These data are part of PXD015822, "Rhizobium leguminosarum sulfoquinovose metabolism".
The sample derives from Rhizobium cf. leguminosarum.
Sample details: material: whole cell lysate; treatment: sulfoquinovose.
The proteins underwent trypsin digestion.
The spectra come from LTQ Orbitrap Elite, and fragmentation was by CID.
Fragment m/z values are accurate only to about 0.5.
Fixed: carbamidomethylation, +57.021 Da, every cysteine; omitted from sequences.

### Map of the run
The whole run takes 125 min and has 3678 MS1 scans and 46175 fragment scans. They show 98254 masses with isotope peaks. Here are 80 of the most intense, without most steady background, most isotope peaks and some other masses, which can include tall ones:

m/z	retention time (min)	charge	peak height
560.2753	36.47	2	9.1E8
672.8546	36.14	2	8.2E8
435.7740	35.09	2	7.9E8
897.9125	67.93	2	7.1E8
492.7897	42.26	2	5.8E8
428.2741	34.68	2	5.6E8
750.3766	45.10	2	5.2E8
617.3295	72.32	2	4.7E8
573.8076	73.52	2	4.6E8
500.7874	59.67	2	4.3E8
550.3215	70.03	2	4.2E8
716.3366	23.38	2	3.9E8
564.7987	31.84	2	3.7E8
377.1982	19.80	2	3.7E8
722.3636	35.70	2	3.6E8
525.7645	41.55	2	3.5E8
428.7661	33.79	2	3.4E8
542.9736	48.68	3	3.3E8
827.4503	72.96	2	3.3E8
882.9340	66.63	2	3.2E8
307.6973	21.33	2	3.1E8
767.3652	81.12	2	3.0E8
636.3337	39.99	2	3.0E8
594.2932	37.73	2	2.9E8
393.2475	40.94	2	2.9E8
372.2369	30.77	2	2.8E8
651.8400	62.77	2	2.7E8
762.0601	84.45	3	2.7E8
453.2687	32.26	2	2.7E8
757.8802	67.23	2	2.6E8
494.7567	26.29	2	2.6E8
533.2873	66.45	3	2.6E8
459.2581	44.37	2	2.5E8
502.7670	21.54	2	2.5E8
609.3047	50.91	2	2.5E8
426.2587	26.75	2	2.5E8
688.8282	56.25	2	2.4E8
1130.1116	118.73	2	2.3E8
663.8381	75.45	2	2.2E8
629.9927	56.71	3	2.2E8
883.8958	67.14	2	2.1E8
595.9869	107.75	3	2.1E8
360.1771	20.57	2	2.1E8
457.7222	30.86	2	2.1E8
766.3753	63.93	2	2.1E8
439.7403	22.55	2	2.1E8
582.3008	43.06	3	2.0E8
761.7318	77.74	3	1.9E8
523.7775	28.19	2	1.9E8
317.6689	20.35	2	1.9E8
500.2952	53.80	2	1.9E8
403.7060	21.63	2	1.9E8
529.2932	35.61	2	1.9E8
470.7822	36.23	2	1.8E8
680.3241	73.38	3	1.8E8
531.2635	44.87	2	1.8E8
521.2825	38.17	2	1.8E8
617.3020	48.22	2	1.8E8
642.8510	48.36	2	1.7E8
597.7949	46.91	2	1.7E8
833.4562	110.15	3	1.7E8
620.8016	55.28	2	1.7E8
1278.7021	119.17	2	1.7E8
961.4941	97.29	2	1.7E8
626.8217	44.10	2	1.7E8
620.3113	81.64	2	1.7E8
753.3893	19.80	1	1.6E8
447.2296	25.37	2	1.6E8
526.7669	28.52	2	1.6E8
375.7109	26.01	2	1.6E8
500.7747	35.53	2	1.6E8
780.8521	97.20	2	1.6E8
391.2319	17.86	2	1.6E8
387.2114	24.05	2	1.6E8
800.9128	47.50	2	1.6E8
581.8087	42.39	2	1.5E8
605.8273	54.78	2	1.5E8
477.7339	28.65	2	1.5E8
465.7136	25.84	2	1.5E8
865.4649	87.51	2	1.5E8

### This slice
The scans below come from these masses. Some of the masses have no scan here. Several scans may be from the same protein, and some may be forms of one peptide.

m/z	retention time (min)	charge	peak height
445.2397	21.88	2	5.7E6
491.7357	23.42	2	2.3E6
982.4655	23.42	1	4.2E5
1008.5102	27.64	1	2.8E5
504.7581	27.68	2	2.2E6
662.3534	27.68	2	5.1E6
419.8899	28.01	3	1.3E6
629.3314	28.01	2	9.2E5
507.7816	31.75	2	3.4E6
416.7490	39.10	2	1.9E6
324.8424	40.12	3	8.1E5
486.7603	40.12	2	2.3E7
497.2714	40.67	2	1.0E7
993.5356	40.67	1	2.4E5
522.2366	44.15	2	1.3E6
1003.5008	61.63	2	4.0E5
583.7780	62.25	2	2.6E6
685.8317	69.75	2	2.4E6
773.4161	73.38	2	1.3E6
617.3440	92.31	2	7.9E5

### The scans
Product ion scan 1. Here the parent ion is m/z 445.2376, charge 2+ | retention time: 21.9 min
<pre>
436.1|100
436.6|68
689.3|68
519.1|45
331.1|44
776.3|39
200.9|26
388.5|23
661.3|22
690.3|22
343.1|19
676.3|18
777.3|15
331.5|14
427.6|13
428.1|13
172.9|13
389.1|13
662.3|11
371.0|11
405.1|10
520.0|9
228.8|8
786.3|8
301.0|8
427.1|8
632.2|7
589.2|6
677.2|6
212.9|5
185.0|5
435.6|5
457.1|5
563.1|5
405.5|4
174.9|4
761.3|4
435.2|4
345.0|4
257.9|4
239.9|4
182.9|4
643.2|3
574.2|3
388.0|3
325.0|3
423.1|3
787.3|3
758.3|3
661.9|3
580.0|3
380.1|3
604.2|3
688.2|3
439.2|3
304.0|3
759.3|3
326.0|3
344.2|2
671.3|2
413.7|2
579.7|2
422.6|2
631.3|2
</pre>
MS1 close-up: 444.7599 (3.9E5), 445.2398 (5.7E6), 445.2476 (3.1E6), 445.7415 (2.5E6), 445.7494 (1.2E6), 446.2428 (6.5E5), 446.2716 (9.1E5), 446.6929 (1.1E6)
Ion assignments: 174.9 y1 +R; 304.0 y2 +E; 405.1 y3 +T; 519.1 y4 +N; 632.2 y5 +I; 689.3 y6 +G; 776.3 y7 +S; 388.5 y7++; 200.9 b2 +LS; 257.9 b3 +G; 371.0 b4 +I; 388.0 y3-NH3; 671.3 y6-H2O; 758.3 y7-H2O; 182.9 b2-H2O; 239.9 b3-H2O; 172.9 a2; 343.1 a4; 457.1 a5; 436.1 precursor-H2O++; 520.0 y4 M+1; 690.3 y6 M+1; 777.3 y7 M+1
Match: LSGINTER (confidence 85%)

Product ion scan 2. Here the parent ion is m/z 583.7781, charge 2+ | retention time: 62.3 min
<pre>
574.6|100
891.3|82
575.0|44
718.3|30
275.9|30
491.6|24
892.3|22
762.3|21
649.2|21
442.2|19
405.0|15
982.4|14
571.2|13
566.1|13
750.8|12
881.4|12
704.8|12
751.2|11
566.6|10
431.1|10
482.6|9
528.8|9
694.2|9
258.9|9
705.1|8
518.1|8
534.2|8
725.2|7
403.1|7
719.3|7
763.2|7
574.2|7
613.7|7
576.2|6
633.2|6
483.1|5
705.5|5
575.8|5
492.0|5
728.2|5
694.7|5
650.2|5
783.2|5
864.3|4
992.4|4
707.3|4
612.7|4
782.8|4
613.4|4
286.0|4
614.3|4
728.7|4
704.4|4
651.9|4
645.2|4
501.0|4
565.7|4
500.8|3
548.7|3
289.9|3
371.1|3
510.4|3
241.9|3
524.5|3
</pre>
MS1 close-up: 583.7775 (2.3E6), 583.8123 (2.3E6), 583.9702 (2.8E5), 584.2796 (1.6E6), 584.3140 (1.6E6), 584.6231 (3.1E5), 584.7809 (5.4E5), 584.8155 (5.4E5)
Ion assignments: nothing assigned
Match: unknown

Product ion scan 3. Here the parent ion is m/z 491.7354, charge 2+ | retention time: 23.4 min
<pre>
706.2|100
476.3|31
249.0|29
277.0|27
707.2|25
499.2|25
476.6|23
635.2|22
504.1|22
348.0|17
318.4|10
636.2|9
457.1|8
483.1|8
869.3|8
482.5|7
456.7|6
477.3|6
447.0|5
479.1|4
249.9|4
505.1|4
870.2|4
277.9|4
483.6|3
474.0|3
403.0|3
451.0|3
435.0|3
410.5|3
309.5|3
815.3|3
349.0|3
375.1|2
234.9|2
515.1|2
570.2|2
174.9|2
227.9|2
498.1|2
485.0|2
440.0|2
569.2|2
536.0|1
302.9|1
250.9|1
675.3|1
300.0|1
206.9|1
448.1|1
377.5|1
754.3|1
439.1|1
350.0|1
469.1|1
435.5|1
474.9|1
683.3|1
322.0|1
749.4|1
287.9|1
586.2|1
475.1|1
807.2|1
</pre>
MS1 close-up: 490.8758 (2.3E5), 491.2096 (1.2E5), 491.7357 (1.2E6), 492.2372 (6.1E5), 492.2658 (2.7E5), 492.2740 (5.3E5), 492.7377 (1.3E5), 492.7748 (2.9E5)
Ion assignments: 447.0 y4; 504.1 y5 +G; 635.2 y6 +M; 318.4 y6++; 706.2 y7 +A; 869.3 y8 +Y; 277.0 b2 +IY; 348.0 b3 +A; 479.1 b4 +M; 249.0 a2; 448.1 y4 M+1; 505.1 y5 M+1; 636.2 y6 M+1; 870.2 y8 M+1
Match: IYAMGGNEK (confidence 99%)

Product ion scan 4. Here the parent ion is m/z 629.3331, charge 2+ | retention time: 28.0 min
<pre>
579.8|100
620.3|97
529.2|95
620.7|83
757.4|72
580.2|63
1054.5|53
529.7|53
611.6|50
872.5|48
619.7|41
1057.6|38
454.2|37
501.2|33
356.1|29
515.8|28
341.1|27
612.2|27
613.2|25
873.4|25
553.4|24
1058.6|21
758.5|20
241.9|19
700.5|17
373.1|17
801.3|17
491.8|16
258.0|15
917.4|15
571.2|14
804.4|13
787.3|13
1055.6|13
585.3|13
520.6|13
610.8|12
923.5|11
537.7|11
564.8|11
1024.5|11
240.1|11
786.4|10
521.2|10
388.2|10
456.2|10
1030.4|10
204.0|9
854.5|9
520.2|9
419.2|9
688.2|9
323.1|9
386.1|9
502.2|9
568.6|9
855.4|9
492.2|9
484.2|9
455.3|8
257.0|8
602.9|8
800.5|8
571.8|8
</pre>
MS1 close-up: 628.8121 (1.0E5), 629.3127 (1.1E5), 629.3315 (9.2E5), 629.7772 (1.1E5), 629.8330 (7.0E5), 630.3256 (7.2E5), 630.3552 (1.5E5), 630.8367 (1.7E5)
Ion assignments: 341.1 y3 +HGK; 454.2 y4 +L; 553.4 y5 +V; 700.5 y6 +F; 757.4 y7 +G; 872.5 y8 +D; 1057.6 y10 +GQ; 529.2 y10++; 579.8 y11++ +T; 386.1 b4; 501.2 b5 +D; 804.4 b8 +GFV; 917.4 b9 +L; 1054.5 b10 +H; 854.5 y8-H2O; 240.1 b3-H2O; 484.2 b5-NH3; 688.2 b7-NH3; 786.4 b8-H2O; 787.3 b8-NH3; 620.3 precursor-H2O++; 455.3 y4 M+1; 502.2 b5 M+1; 758.5 y7 M+1; 873.4 y8 M+1; 1055.6 b10 M+1; 1058.6 y10 M+1
Match: VTGQDGFVLHGK (confidence 99%)

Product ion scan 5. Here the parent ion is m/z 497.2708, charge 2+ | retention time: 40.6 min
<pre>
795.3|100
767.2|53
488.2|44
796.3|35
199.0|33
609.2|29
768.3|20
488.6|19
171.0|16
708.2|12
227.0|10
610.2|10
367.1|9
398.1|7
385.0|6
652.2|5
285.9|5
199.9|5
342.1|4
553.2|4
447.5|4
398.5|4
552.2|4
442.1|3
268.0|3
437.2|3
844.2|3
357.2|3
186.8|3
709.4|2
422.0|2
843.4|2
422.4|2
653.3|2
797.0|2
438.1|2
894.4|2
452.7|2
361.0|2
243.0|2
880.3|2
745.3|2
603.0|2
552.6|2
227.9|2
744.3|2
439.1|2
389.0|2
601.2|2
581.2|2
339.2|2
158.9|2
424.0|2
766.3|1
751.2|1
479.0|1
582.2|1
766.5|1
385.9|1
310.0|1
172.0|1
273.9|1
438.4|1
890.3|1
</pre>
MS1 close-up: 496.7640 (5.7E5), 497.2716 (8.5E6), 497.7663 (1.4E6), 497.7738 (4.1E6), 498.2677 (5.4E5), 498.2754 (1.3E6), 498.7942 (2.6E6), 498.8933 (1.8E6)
Ion assignments: 437.2 y3 +YVR; 552.2 y4 +D; 609.2 y5 +G; 708.2 y6 +V; 795.3 y7 +S; 398.1 y7++; 199.0 b2 +VV; 285.9 b3 +S; 385.0 b4 +V; 442.1 b5 +G; 268.0 b3-H2O; 367.1 b4-H2O; 171.0 a2; 488.2 precursor-H2O++; 385.9 b4 M+1; 610.2 y5 M+1; 709.4 y6 M+1; 796.3 y7 M+1
Match: VVSVGDYVR (confidence 99%)

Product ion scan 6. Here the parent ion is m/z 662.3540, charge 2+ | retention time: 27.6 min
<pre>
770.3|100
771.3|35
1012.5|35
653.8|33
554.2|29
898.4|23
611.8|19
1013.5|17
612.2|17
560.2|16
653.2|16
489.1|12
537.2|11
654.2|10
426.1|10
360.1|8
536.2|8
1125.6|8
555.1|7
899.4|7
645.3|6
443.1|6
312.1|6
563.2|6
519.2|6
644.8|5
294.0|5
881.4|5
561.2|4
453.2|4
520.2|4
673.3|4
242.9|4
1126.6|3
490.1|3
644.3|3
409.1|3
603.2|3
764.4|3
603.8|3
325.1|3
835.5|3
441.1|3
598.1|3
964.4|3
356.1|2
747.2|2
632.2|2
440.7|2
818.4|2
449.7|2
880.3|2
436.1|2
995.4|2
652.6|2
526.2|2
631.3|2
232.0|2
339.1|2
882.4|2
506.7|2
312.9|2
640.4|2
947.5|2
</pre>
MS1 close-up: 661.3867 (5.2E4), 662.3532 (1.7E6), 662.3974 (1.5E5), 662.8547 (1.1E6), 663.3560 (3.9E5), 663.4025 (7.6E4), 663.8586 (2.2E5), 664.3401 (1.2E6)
Ion assignments: 360.1 y3 +QGR; 489.1 y4 +E; 560.2 y5 +A; 673.3 y6 +I; 770.3 y7 +P; 898.4 y8 +Q; 1012.5 y9 +N; 1125.6 y10 +I; 563.2 y10++; 611.8 y11++ +P; 312.1 b3 +TPI; 426.1 b4 +N; 554.2 b5 +Q; 764.4 b7 +PI; 835.5 b8 +A; 964.4 b9 +E; 881.4 y8-NH3; 294.0 b3-H2O; 409.1 b4-NH3; 536.2 b5-H2O; 537.2 b5-NH3; 747.2 b7-NH3; 818.4 b8-NH3; 653.8 precursor-H2O++; 490.1 y4 M+1; 555.1 b5 M+1; 561.2 y5 M+1; 771.3 y7 M+1; 882.4 y8-NH3 M+1; 899.4 y8 M+1; 1013.5 y9 M+1; 1126.6 y10 M+1
Match: TPINQPIAEQGR (confidence 99%)

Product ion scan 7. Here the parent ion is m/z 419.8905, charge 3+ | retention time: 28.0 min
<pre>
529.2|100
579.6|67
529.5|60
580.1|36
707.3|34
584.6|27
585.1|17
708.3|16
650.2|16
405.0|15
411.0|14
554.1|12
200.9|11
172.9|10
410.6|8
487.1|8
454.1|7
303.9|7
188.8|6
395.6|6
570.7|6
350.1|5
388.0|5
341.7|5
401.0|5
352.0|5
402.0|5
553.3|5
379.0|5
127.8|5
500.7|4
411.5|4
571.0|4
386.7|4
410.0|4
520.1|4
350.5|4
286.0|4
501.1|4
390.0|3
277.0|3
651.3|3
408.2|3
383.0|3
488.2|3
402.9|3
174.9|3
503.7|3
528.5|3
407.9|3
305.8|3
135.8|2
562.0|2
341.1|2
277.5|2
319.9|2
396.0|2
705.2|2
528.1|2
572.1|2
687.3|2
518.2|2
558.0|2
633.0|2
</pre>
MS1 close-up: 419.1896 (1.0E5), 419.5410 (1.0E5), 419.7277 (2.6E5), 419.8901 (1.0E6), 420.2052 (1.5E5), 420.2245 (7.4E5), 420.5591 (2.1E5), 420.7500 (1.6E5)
Same neutral mass as scan 4, in a different charge state and at about the same time. Shared peaks include that scan's y5, y10++ and y11++.
Ion assignments: 553.3 y5; 529.2 y10++; 579.6 y11++ +T; 200.9 b2 +VT
Match: VTGQDGFVLHGK (confidence 99%)

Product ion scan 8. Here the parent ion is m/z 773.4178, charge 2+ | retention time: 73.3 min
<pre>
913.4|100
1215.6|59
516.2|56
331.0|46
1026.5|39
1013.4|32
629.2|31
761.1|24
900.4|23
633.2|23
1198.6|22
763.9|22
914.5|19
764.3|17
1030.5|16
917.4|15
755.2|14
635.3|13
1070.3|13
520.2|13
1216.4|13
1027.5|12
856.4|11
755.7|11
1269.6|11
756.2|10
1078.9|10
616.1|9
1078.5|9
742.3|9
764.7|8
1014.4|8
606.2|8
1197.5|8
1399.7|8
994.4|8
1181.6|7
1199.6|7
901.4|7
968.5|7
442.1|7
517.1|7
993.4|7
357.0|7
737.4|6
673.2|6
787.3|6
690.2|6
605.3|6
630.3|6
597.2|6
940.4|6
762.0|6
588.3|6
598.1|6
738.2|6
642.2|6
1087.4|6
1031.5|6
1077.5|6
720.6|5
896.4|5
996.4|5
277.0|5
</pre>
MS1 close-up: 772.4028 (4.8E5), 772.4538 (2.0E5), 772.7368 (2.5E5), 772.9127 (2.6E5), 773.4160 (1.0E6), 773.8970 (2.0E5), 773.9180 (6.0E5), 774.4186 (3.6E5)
Ion assignments: 331.0 y3 +PSK; 516.2 y5 +GQ; 629.2 y6 +L; 742.3 y7 +L; 856.4 y8 +N; 913.4 y9 +G; 1026.5 y10 +I; 1269.6 y12 +NE; 635.3 y12++; 277.0 b2 +LY; 520.2 b4 +NE; 633.2 b5 +I; 690.2 b6 +G; 917.4 b8 +NL; 1030.5 b9 +L; 1087.4 b10 +G; 1215.6 b11 +Q; 1399.7 b13 +PS; 442.1 y4-NH3; 896.4 y9-NH3; 616.1 b5-NH3; 673.2 b6-NH3; 787.3 b7-NH3; 900.4 b8-NH3; 1013.4 b9-NH3; 1197.5 b11-H2O; 1198.6 b11-NH3; 605.3 a5; 764.3 precursor-H2O++; 517.1 y5 M+1; 630.3 y6 M+1; 901.4 b8-NH3 M+1; 914.5 y9 M+1; 1014.4 b9-NH3 M+1; 1027.5 y10 M+1; 1031.5 b9 M+1; 1199.6 b11-NH3 M+1; 1216.4 b11 M+1
Match: LYNEIGNLLGQPSK (confidence 99%)

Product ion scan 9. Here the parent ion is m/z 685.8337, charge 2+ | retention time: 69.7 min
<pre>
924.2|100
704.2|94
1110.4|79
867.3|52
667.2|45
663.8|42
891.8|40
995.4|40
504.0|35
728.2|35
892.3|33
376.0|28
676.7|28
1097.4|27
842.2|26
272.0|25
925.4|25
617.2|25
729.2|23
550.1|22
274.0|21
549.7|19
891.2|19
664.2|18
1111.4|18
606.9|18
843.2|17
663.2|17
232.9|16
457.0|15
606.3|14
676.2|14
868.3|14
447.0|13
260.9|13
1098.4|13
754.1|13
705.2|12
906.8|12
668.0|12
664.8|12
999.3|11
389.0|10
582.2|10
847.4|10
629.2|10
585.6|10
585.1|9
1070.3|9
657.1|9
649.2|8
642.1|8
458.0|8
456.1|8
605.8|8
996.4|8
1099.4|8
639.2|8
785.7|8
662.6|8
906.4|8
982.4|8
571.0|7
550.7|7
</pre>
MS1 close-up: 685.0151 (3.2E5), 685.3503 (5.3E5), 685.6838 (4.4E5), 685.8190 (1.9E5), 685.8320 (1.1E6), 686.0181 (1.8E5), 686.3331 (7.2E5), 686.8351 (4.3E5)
Ion assignments: 274.0 y2 +VR; 389.0 y3 +D; 617.2 y5 +LD; 704.2 y6 +S; 867.3 y7 +Y; 924.2 y8 +G; 995.4 y9 +A; 1110.4 y10 +D; 629.2 y11++ +F; 260.9 b2 +LF; 376.0 b3 +D; 447.0 b4 +A; 667.2 b6 +GY; 754.1 b7 +S; 982.4 b9 +LD; 1097.4 b10 +D; 906.4 y8-H2O; 649.2 b6-H2O; 639.2 a6; 504.0 y4 or b5; 676.7 precursor-H2O++; 705.2 y6 M+1; 868.3 y7 M+1; 925.4 y8 M+1; 996.4 y9 M+1; 1098.4 b10 M+1; 1111.4 y10 M+1
Match: LFDAGYSLDDVR (confidence 99%)

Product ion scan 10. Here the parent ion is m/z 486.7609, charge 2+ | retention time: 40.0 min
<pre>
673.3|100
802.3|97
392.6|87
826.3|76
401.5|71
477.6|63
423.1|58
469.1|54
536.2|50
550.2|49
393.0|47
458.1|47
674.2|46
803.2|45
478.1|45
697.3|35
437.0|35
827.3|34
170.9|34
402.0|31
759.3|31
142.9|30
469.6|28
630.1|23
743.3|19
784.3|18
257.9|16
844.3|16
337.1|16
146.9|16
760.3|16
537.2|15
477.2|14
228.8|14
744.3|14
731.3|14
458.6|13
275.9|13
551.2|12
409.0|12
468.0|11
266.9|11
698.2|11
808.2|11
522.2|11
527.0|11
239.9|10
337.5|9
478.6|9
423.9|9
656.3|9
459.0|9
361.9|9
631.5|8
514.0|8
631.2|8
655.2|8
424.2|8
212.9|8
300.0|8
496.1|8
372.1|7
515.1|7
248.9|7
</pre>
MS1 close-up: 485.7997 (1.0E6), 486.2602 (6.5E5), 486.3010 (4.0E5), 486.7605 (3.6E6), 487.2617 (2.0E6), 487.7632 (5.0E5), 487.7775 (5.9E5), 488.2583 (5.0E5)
Ion assignments: 146.9 y1 +K; 275.9 y2 +E; 423.1 y3 +F; 536.2 y4 +L; 673.3 y5 +H; 337.1 y5++; 802.3 y6 +E; 401.5 y6++; 458.1 y7++ +L; 170.9 b2 +GL; 300.0 b3 +E; 437.0 b4 +H; 550.2 b5 +L; 697.3 b6 +F; 826.3 b7 +E; 655.2 y5-H2O; 784.3 y6-H2O; 808.2 b7-H2O; 142.9 a2; 522.2 a5; 477.6 precursor-H2O++; 423.9 y3 M+1; 537.2 y4 M+1; 551.2 b5 M+1; 674.2 y5 M+1; 698.2 b6 M+1; 803.2 y6 M+1; 827.3 b7 M+1
Match: GLEHLFEK (confidence 99%)

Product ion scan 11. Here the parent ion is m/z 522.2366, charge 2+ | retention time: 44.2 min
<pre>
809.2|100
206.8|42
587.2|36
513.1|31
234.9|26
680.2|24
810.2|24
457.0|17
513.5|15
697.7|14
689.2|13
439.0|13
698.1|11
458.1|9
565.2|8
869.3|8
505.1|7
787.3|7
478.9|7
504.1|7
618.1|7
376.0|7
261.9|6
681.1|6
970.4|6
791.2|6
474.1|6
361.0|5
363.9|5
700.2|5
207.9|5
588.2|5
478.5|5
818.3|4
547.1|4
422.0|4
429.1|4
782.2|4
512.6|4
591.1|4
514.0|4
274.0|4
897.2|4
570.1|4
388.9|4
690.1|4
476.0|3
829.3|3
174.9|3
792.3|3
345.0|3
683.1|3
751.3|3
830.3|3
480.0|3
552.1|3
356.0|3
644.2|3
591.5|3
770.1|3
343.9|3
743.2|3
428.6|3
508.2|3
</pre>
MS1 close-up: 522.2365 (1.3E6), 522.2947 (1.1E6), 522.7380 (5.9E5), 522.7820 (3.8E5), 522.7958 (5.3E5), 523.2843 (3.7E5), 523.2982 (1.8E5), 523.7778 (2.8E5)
Ion assignments: 261.9 y2 +DK; 361.0 y3 +V; 508.2 y4 +F; 565.2 y5 +G; 680.2 y6 +D; 809.2 y7 +E; 478.5 y8++ +F; 234.9 b2 +SF; 478.9 b4 +ED; 683.1 b6 +GF; 782.2 b7 +V; 897.2 b8 +D; 547.1 y5-H2O; 791.2 y7-H2O; 206.8 a2; 513.1 precursor-H2O++; 480.0 b4 M+1; 681.1 y6 M+1; 810.2 y7 M+1
Match: SFEDGFVDK (confidence 99%)

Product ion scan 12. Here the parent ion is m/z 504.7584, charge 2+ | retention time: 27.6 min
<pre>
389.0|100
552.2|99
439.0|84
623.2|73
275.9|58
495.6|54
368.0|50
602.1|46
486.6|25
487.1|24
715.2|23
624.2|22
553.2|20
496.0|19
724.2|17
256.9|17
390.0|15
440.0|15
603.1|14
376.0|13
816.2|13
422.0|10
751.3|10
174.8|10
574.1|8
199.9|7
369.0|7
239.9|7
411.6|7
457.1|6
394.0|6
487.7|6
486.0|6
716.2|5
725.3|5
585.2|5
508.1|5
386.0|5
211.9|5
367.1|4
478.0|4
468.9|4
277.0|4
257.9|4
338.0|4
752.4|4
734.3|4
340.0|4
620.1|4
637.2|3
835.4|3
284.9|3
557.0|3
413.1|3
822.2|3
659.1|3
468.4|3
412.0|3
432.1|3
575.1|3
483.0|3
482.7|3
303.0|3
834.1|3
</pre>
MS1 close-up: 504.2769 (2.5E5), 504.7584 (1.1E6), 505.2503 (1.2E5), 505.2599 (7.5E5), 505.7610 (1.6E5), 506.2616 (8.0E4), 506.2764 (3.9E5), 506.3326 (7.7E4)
Ion assignments: 174.8 y1 +R; 275.9 y2 +T; 389.0 y3 +L; 552.2 y4 +Y; 623.2 y5 +A; 751.3 y6 +Q; 376.0 y6++; 822.2 y7 +A; 386.0 b4; 457.1 b5 +A; 620.1 b6 +Y; 734.3 y6-NH3; 239.9 b3-H2O; 368.0 b4-H2O; 439.0 b5-H2O; 602.1 b6-H2O; 715.2 b7-H2O; 816.2 b8-H2O; 495.6 precursor-H2O++; 390.0 y3 M+1; 553.2 y4 M+1; 624.2 y5 M+1; 752.4 y6 M+1
Match: EGAQAYLTR (confidence 99%)

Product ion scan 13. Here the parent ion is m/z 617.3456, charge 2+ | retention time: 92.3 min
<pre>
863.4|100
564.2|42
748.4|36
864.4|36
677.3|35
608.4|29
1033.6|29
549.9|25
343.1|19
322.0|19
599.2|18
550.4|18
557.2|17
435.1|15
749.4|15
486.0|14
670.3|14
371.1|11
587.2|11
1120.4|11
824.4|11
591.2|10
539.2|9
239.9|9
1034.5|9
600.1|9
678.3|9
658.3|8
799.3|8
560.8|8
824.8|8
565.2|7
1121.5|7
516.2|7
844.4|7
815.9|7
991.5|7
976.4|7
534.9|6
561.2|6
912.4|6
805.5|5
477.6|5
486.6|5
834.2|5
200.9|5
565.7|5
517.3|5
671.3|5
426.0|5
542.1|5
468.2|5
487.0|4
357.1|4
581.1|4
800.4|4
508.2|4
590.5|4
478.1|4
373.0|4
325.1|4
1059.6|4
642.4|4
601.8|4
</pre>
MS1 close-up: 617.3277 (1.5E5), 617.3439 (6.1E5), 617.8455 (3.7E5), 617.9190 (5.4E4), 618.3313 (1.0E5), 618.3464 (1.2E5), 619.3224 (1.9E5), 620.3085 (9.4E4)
Ion assignments: 322.0 y2 +FR; 435.1 y3 +L; 564.2 y4 +E; 677.3 y5 +I; 748.4 y6 +A; 863.4 y7 +D; 976.4 y8 +I; 1033.6 y9 +G; 1120.4 y10 +S; 560.8 y10++; 200.9 b2 +LS; 371.1 b4 +GI; 486.0 b5 +D; 557.2 b6 +A; 670.3 b7 +I; 799.3 b8 +E; 912.4 b9 +L; 1059.6 b10 +F; 239.9 b3-H2O; 468.2 b5-H2O; 539.2 b6-H2O; 343.1 a4; 608.4 precursor-H2O++; 565.2 y4 M+1; 671.3 b7 M+1; 678.3 y5 M+1; 749.4 y6 M+1; 800.4 b8 M+1; 864.4 y7 M+1; 1034.5 y9 M+1; 1121.5 y10 M+1
Match: LSGIDAIELFR (confidence 99%)

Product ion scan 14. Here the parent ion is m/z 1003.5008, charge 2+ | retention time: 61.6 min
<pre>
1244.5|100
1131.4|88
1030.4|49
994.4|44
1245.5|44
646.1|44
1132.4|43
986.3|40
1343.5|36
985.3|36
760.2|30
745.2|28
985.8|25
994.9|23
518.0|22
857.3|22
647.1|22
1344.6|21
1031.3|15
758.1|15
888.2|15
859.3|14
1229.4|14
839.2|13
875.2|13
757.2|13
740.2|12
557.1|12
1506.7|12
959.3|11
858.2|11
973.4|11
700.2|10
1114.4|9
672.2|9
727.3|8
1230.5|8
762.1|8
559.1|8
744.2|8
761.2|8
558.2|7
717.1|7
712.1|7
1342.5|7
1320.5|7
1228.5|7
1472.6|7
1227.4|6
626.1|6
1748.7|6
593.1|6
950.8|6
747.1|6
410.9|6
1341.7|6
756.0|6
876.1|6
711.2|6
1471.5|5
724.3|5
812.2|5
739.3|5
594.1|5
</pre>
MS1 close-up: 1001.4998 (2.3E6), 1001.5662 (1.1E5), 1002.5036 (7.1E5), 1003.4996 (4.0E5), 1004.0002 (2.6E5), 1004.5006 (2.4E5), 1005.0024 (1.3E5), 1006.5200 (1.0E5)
Ion assignments: 518.0 y5; 647.1 y6 +E; 760.2 y7 +L; 859.3 y8 +V; 973.4 y9 +N; 1030.4 y10 +G; 1131.4 y11 +T; 1244.5 y12 +I; 1343.5 y13 +V; 672.2 y13++; 1506.7 y14 +Y; 1748.7 y17 +GAN; 762.1 b7; 875.2 b8 +I; 1114.4 y11-NH3; 557.1 y11-H2O++; 1227.4 y12-NH3; 646.1 b6-NH3; 744.2 b7-H2O; 745.2 b7-NH3; 857.3 b8-H2O; 959.3 b9-NH3; 1228.5 b12-H2O; 1229.4 b12-NH3; 1342.5 b13-NH3; 1471.5 b14-NH3; 994.4 precursor-H2O++; 761.2 y7 M+1; 876.1 b8 M+1; 1031.3 y10 M+1; 1132.4 y11 M+1; 1230.5 b12-NH3 M+1; 1245.5 y12 M+1; 1344.6 y13 M+1
Match: QEGANYVITGNVLEGQTGR (confidence 99%)

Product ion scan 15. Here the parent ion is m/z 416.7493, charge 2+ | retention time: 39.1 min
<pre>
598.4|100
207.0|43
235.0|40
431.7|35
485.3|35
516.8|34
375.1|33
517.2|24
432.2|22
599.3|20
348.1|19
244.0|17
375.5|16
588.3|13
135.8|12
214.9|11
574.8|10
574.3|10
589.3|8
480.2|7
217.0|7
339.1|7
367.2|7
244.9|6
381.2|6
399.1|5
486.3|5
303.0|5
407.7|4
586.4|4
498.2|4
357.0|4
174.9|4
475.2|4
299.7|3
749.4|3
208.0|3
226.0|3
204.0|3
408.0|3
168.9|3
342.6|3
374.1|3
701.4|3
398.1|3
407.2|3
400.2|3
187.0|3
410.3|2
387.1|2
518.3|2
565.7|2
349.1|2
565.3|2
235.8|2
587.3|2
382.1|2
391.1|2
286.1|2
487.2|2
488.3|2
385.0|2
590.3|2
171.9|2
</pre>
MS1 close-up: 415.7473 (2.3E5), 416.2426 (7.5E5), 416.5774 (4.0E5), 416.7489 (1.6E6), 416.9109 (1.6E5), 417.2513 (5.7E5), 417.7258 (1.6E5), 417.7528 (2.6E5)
Ion assignments: 244.0 y2 +PK; 485.3 y5 +AGL; 598.4 y6 +I; 235.0 b2 +AY; 348.1 b3 +I; 589.3 b6 +AGL; 217.0 b2-H2O; 207.0 a2; 486.3 y5 M+1; 590.3 b6 M+1; 599.3 y6 M+1
Match: AYIAGLPK (confidence 99%)

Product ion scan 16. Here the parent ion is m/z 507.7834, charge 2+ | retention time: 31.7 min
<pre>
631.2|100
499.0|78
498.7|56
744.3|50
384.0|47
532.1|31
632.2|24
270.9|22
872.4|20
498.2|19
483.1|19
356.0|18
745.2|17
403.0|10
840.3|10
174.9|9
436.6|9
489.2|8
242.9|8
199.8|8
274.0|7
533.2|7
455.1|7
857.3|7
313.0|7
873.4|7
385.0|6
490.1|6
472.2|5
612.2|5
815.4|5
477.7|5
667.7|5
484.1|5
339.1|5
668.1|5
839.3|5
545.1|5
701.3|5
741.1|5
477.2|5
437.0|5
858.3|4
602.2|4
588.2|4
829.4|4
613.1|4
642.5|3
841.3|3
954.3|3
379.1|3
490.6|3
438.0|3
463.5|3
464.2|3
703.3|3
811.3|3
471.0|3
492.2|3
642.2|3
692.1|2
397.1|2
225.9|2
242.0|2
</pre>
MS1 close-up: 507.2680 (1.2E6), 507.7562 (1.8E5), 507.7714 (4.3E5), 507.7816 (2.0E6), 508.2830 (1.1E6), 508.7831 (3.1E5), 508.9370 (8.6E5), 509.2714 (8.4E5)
Ion assignments: 174.9 y1 +R; 274.0 y2 +V; 403.0 y3 +E; 532.1 y4 +E; 631.2 y5 +V; 744.3 y6 +I; 815.4 y7 +A; 872.4 y8 +G; 436.6 y8++; 270.9 b4; 384.0 b5 +I; 483.1 b6 +V; 612.2 b7 +E; 741.1 b8 +E; 840.3 b9 +V; 242.9 a4; 356.0 a5; 455.1 a6; 498.7 precursor-H2O++; 484.1 b6 M+1; 533.2 y4 M+1; 632.2 y5 M+1; 745.2 y6 M+1; 841.3 b9 M+1; 873.4 y8 M+1
Match: AAGAIVEEVR (confidence 99%)

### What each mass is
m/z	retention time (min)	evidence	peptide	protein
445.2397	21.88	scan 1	LSGINTER	Xylose transport system permease protein XylH (A0A2Z4YDP0)
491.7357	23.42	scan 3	IYAMGGNEK	Xylose transport system permease protein XylH (A0A2Z4YDP0)
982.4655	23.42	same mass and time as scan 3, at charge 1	IYAMGGNEK	Xylose transport system permease protein XylH (A0A2Z4YDP0)
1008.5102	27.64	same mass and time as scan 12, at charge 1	EGAQAYLTR	hppA
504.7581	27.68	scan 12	EGAQAYLTR	hppA
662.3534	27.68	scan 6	TPINQPIAEQGR	Xylose transport system permease protein XylH (A0A2Z4YDP0)
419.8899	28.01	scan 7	VTGQDGFVLHGK	Fumarylacetoacetate hydrolase (A0A6P0DEQ4)
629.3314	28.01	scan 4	VTGQDGFVLHGK	Fumarylacetoacetate hydrolase (A0A6P0DEQ4)
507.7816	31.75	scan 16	AAGAIVEEVR	hppA
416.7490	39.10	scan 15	AYIAGLPK	Carbohydrate ABC transporter permease (A0A7Y2R5S4)
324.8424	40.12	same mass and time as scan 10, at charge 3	GLEHLFEK	nusG
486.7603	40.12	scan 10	GLEHLFEK	nusG
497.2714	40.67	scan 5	VVSVGDYVR	Xylose transport system permease protein XylH (A0A2Z4YDP0)
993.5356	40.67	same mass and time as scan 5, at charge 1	VVSVGDYVR	Xylose transport system permease protein XylH (A0A2Z4YDP0)
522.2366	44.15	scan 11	SFEDGFVDK	hppA
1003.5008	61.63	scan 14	QEGANYVITGNVLEGQTGR	Carbohydrate ABC transporter permease (A0A7Y2R5S4)
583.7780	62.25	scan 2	unknown	-
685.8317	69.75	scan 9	LFDAGYSLDDVR	Fumarylacetoacetate hydrolase (A0A6P0DEQ4)
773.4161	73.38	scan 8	LYNEIGNLLGQPSK	Carbohydrate ABC transporter permease (A0A7Y2R5S4)
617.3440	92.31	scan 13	LSGIDAIELFR	DNA-binding response regulator (A0A1B1CP43)

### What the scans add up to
- Scans 1, 3, 5 and 6: 4 peptides of Xylose transport system permease protein XylH (DLJ82_1779, A0A2Z4YDP0, Rhizobium leguminosarum). These scans cover residues 2-22, 278-286 and 290-297 of its 403 residues.
- Scans 4, 7 and 9: 2 peptides of Fumarylacetoacetate hydrolase (GUK36_11505, A0A6P0DEQ4, Rhizobium leguminosarum). These scans cover residues 259-270 and 278-289 of its 386 residues.
- Scans 8, 14 and 15: 3 peptides of Carbohydrate ABC transporter permease (HLI17_15940, A0A7Y2R5S4, Rhizobium laguerreae). These scans cover residues 74-92, 232-245 and 268-275 of its 387 residues.
- Scans 11, 12 and 16: 3 peptides of K(+)-insensitive pyrophosphate-energized proton pump (hppA, A0A154INS5, Rhizobium leguminosarum). These scans cover residues 44-52, 546-555 and 651-659 of its 712 residues.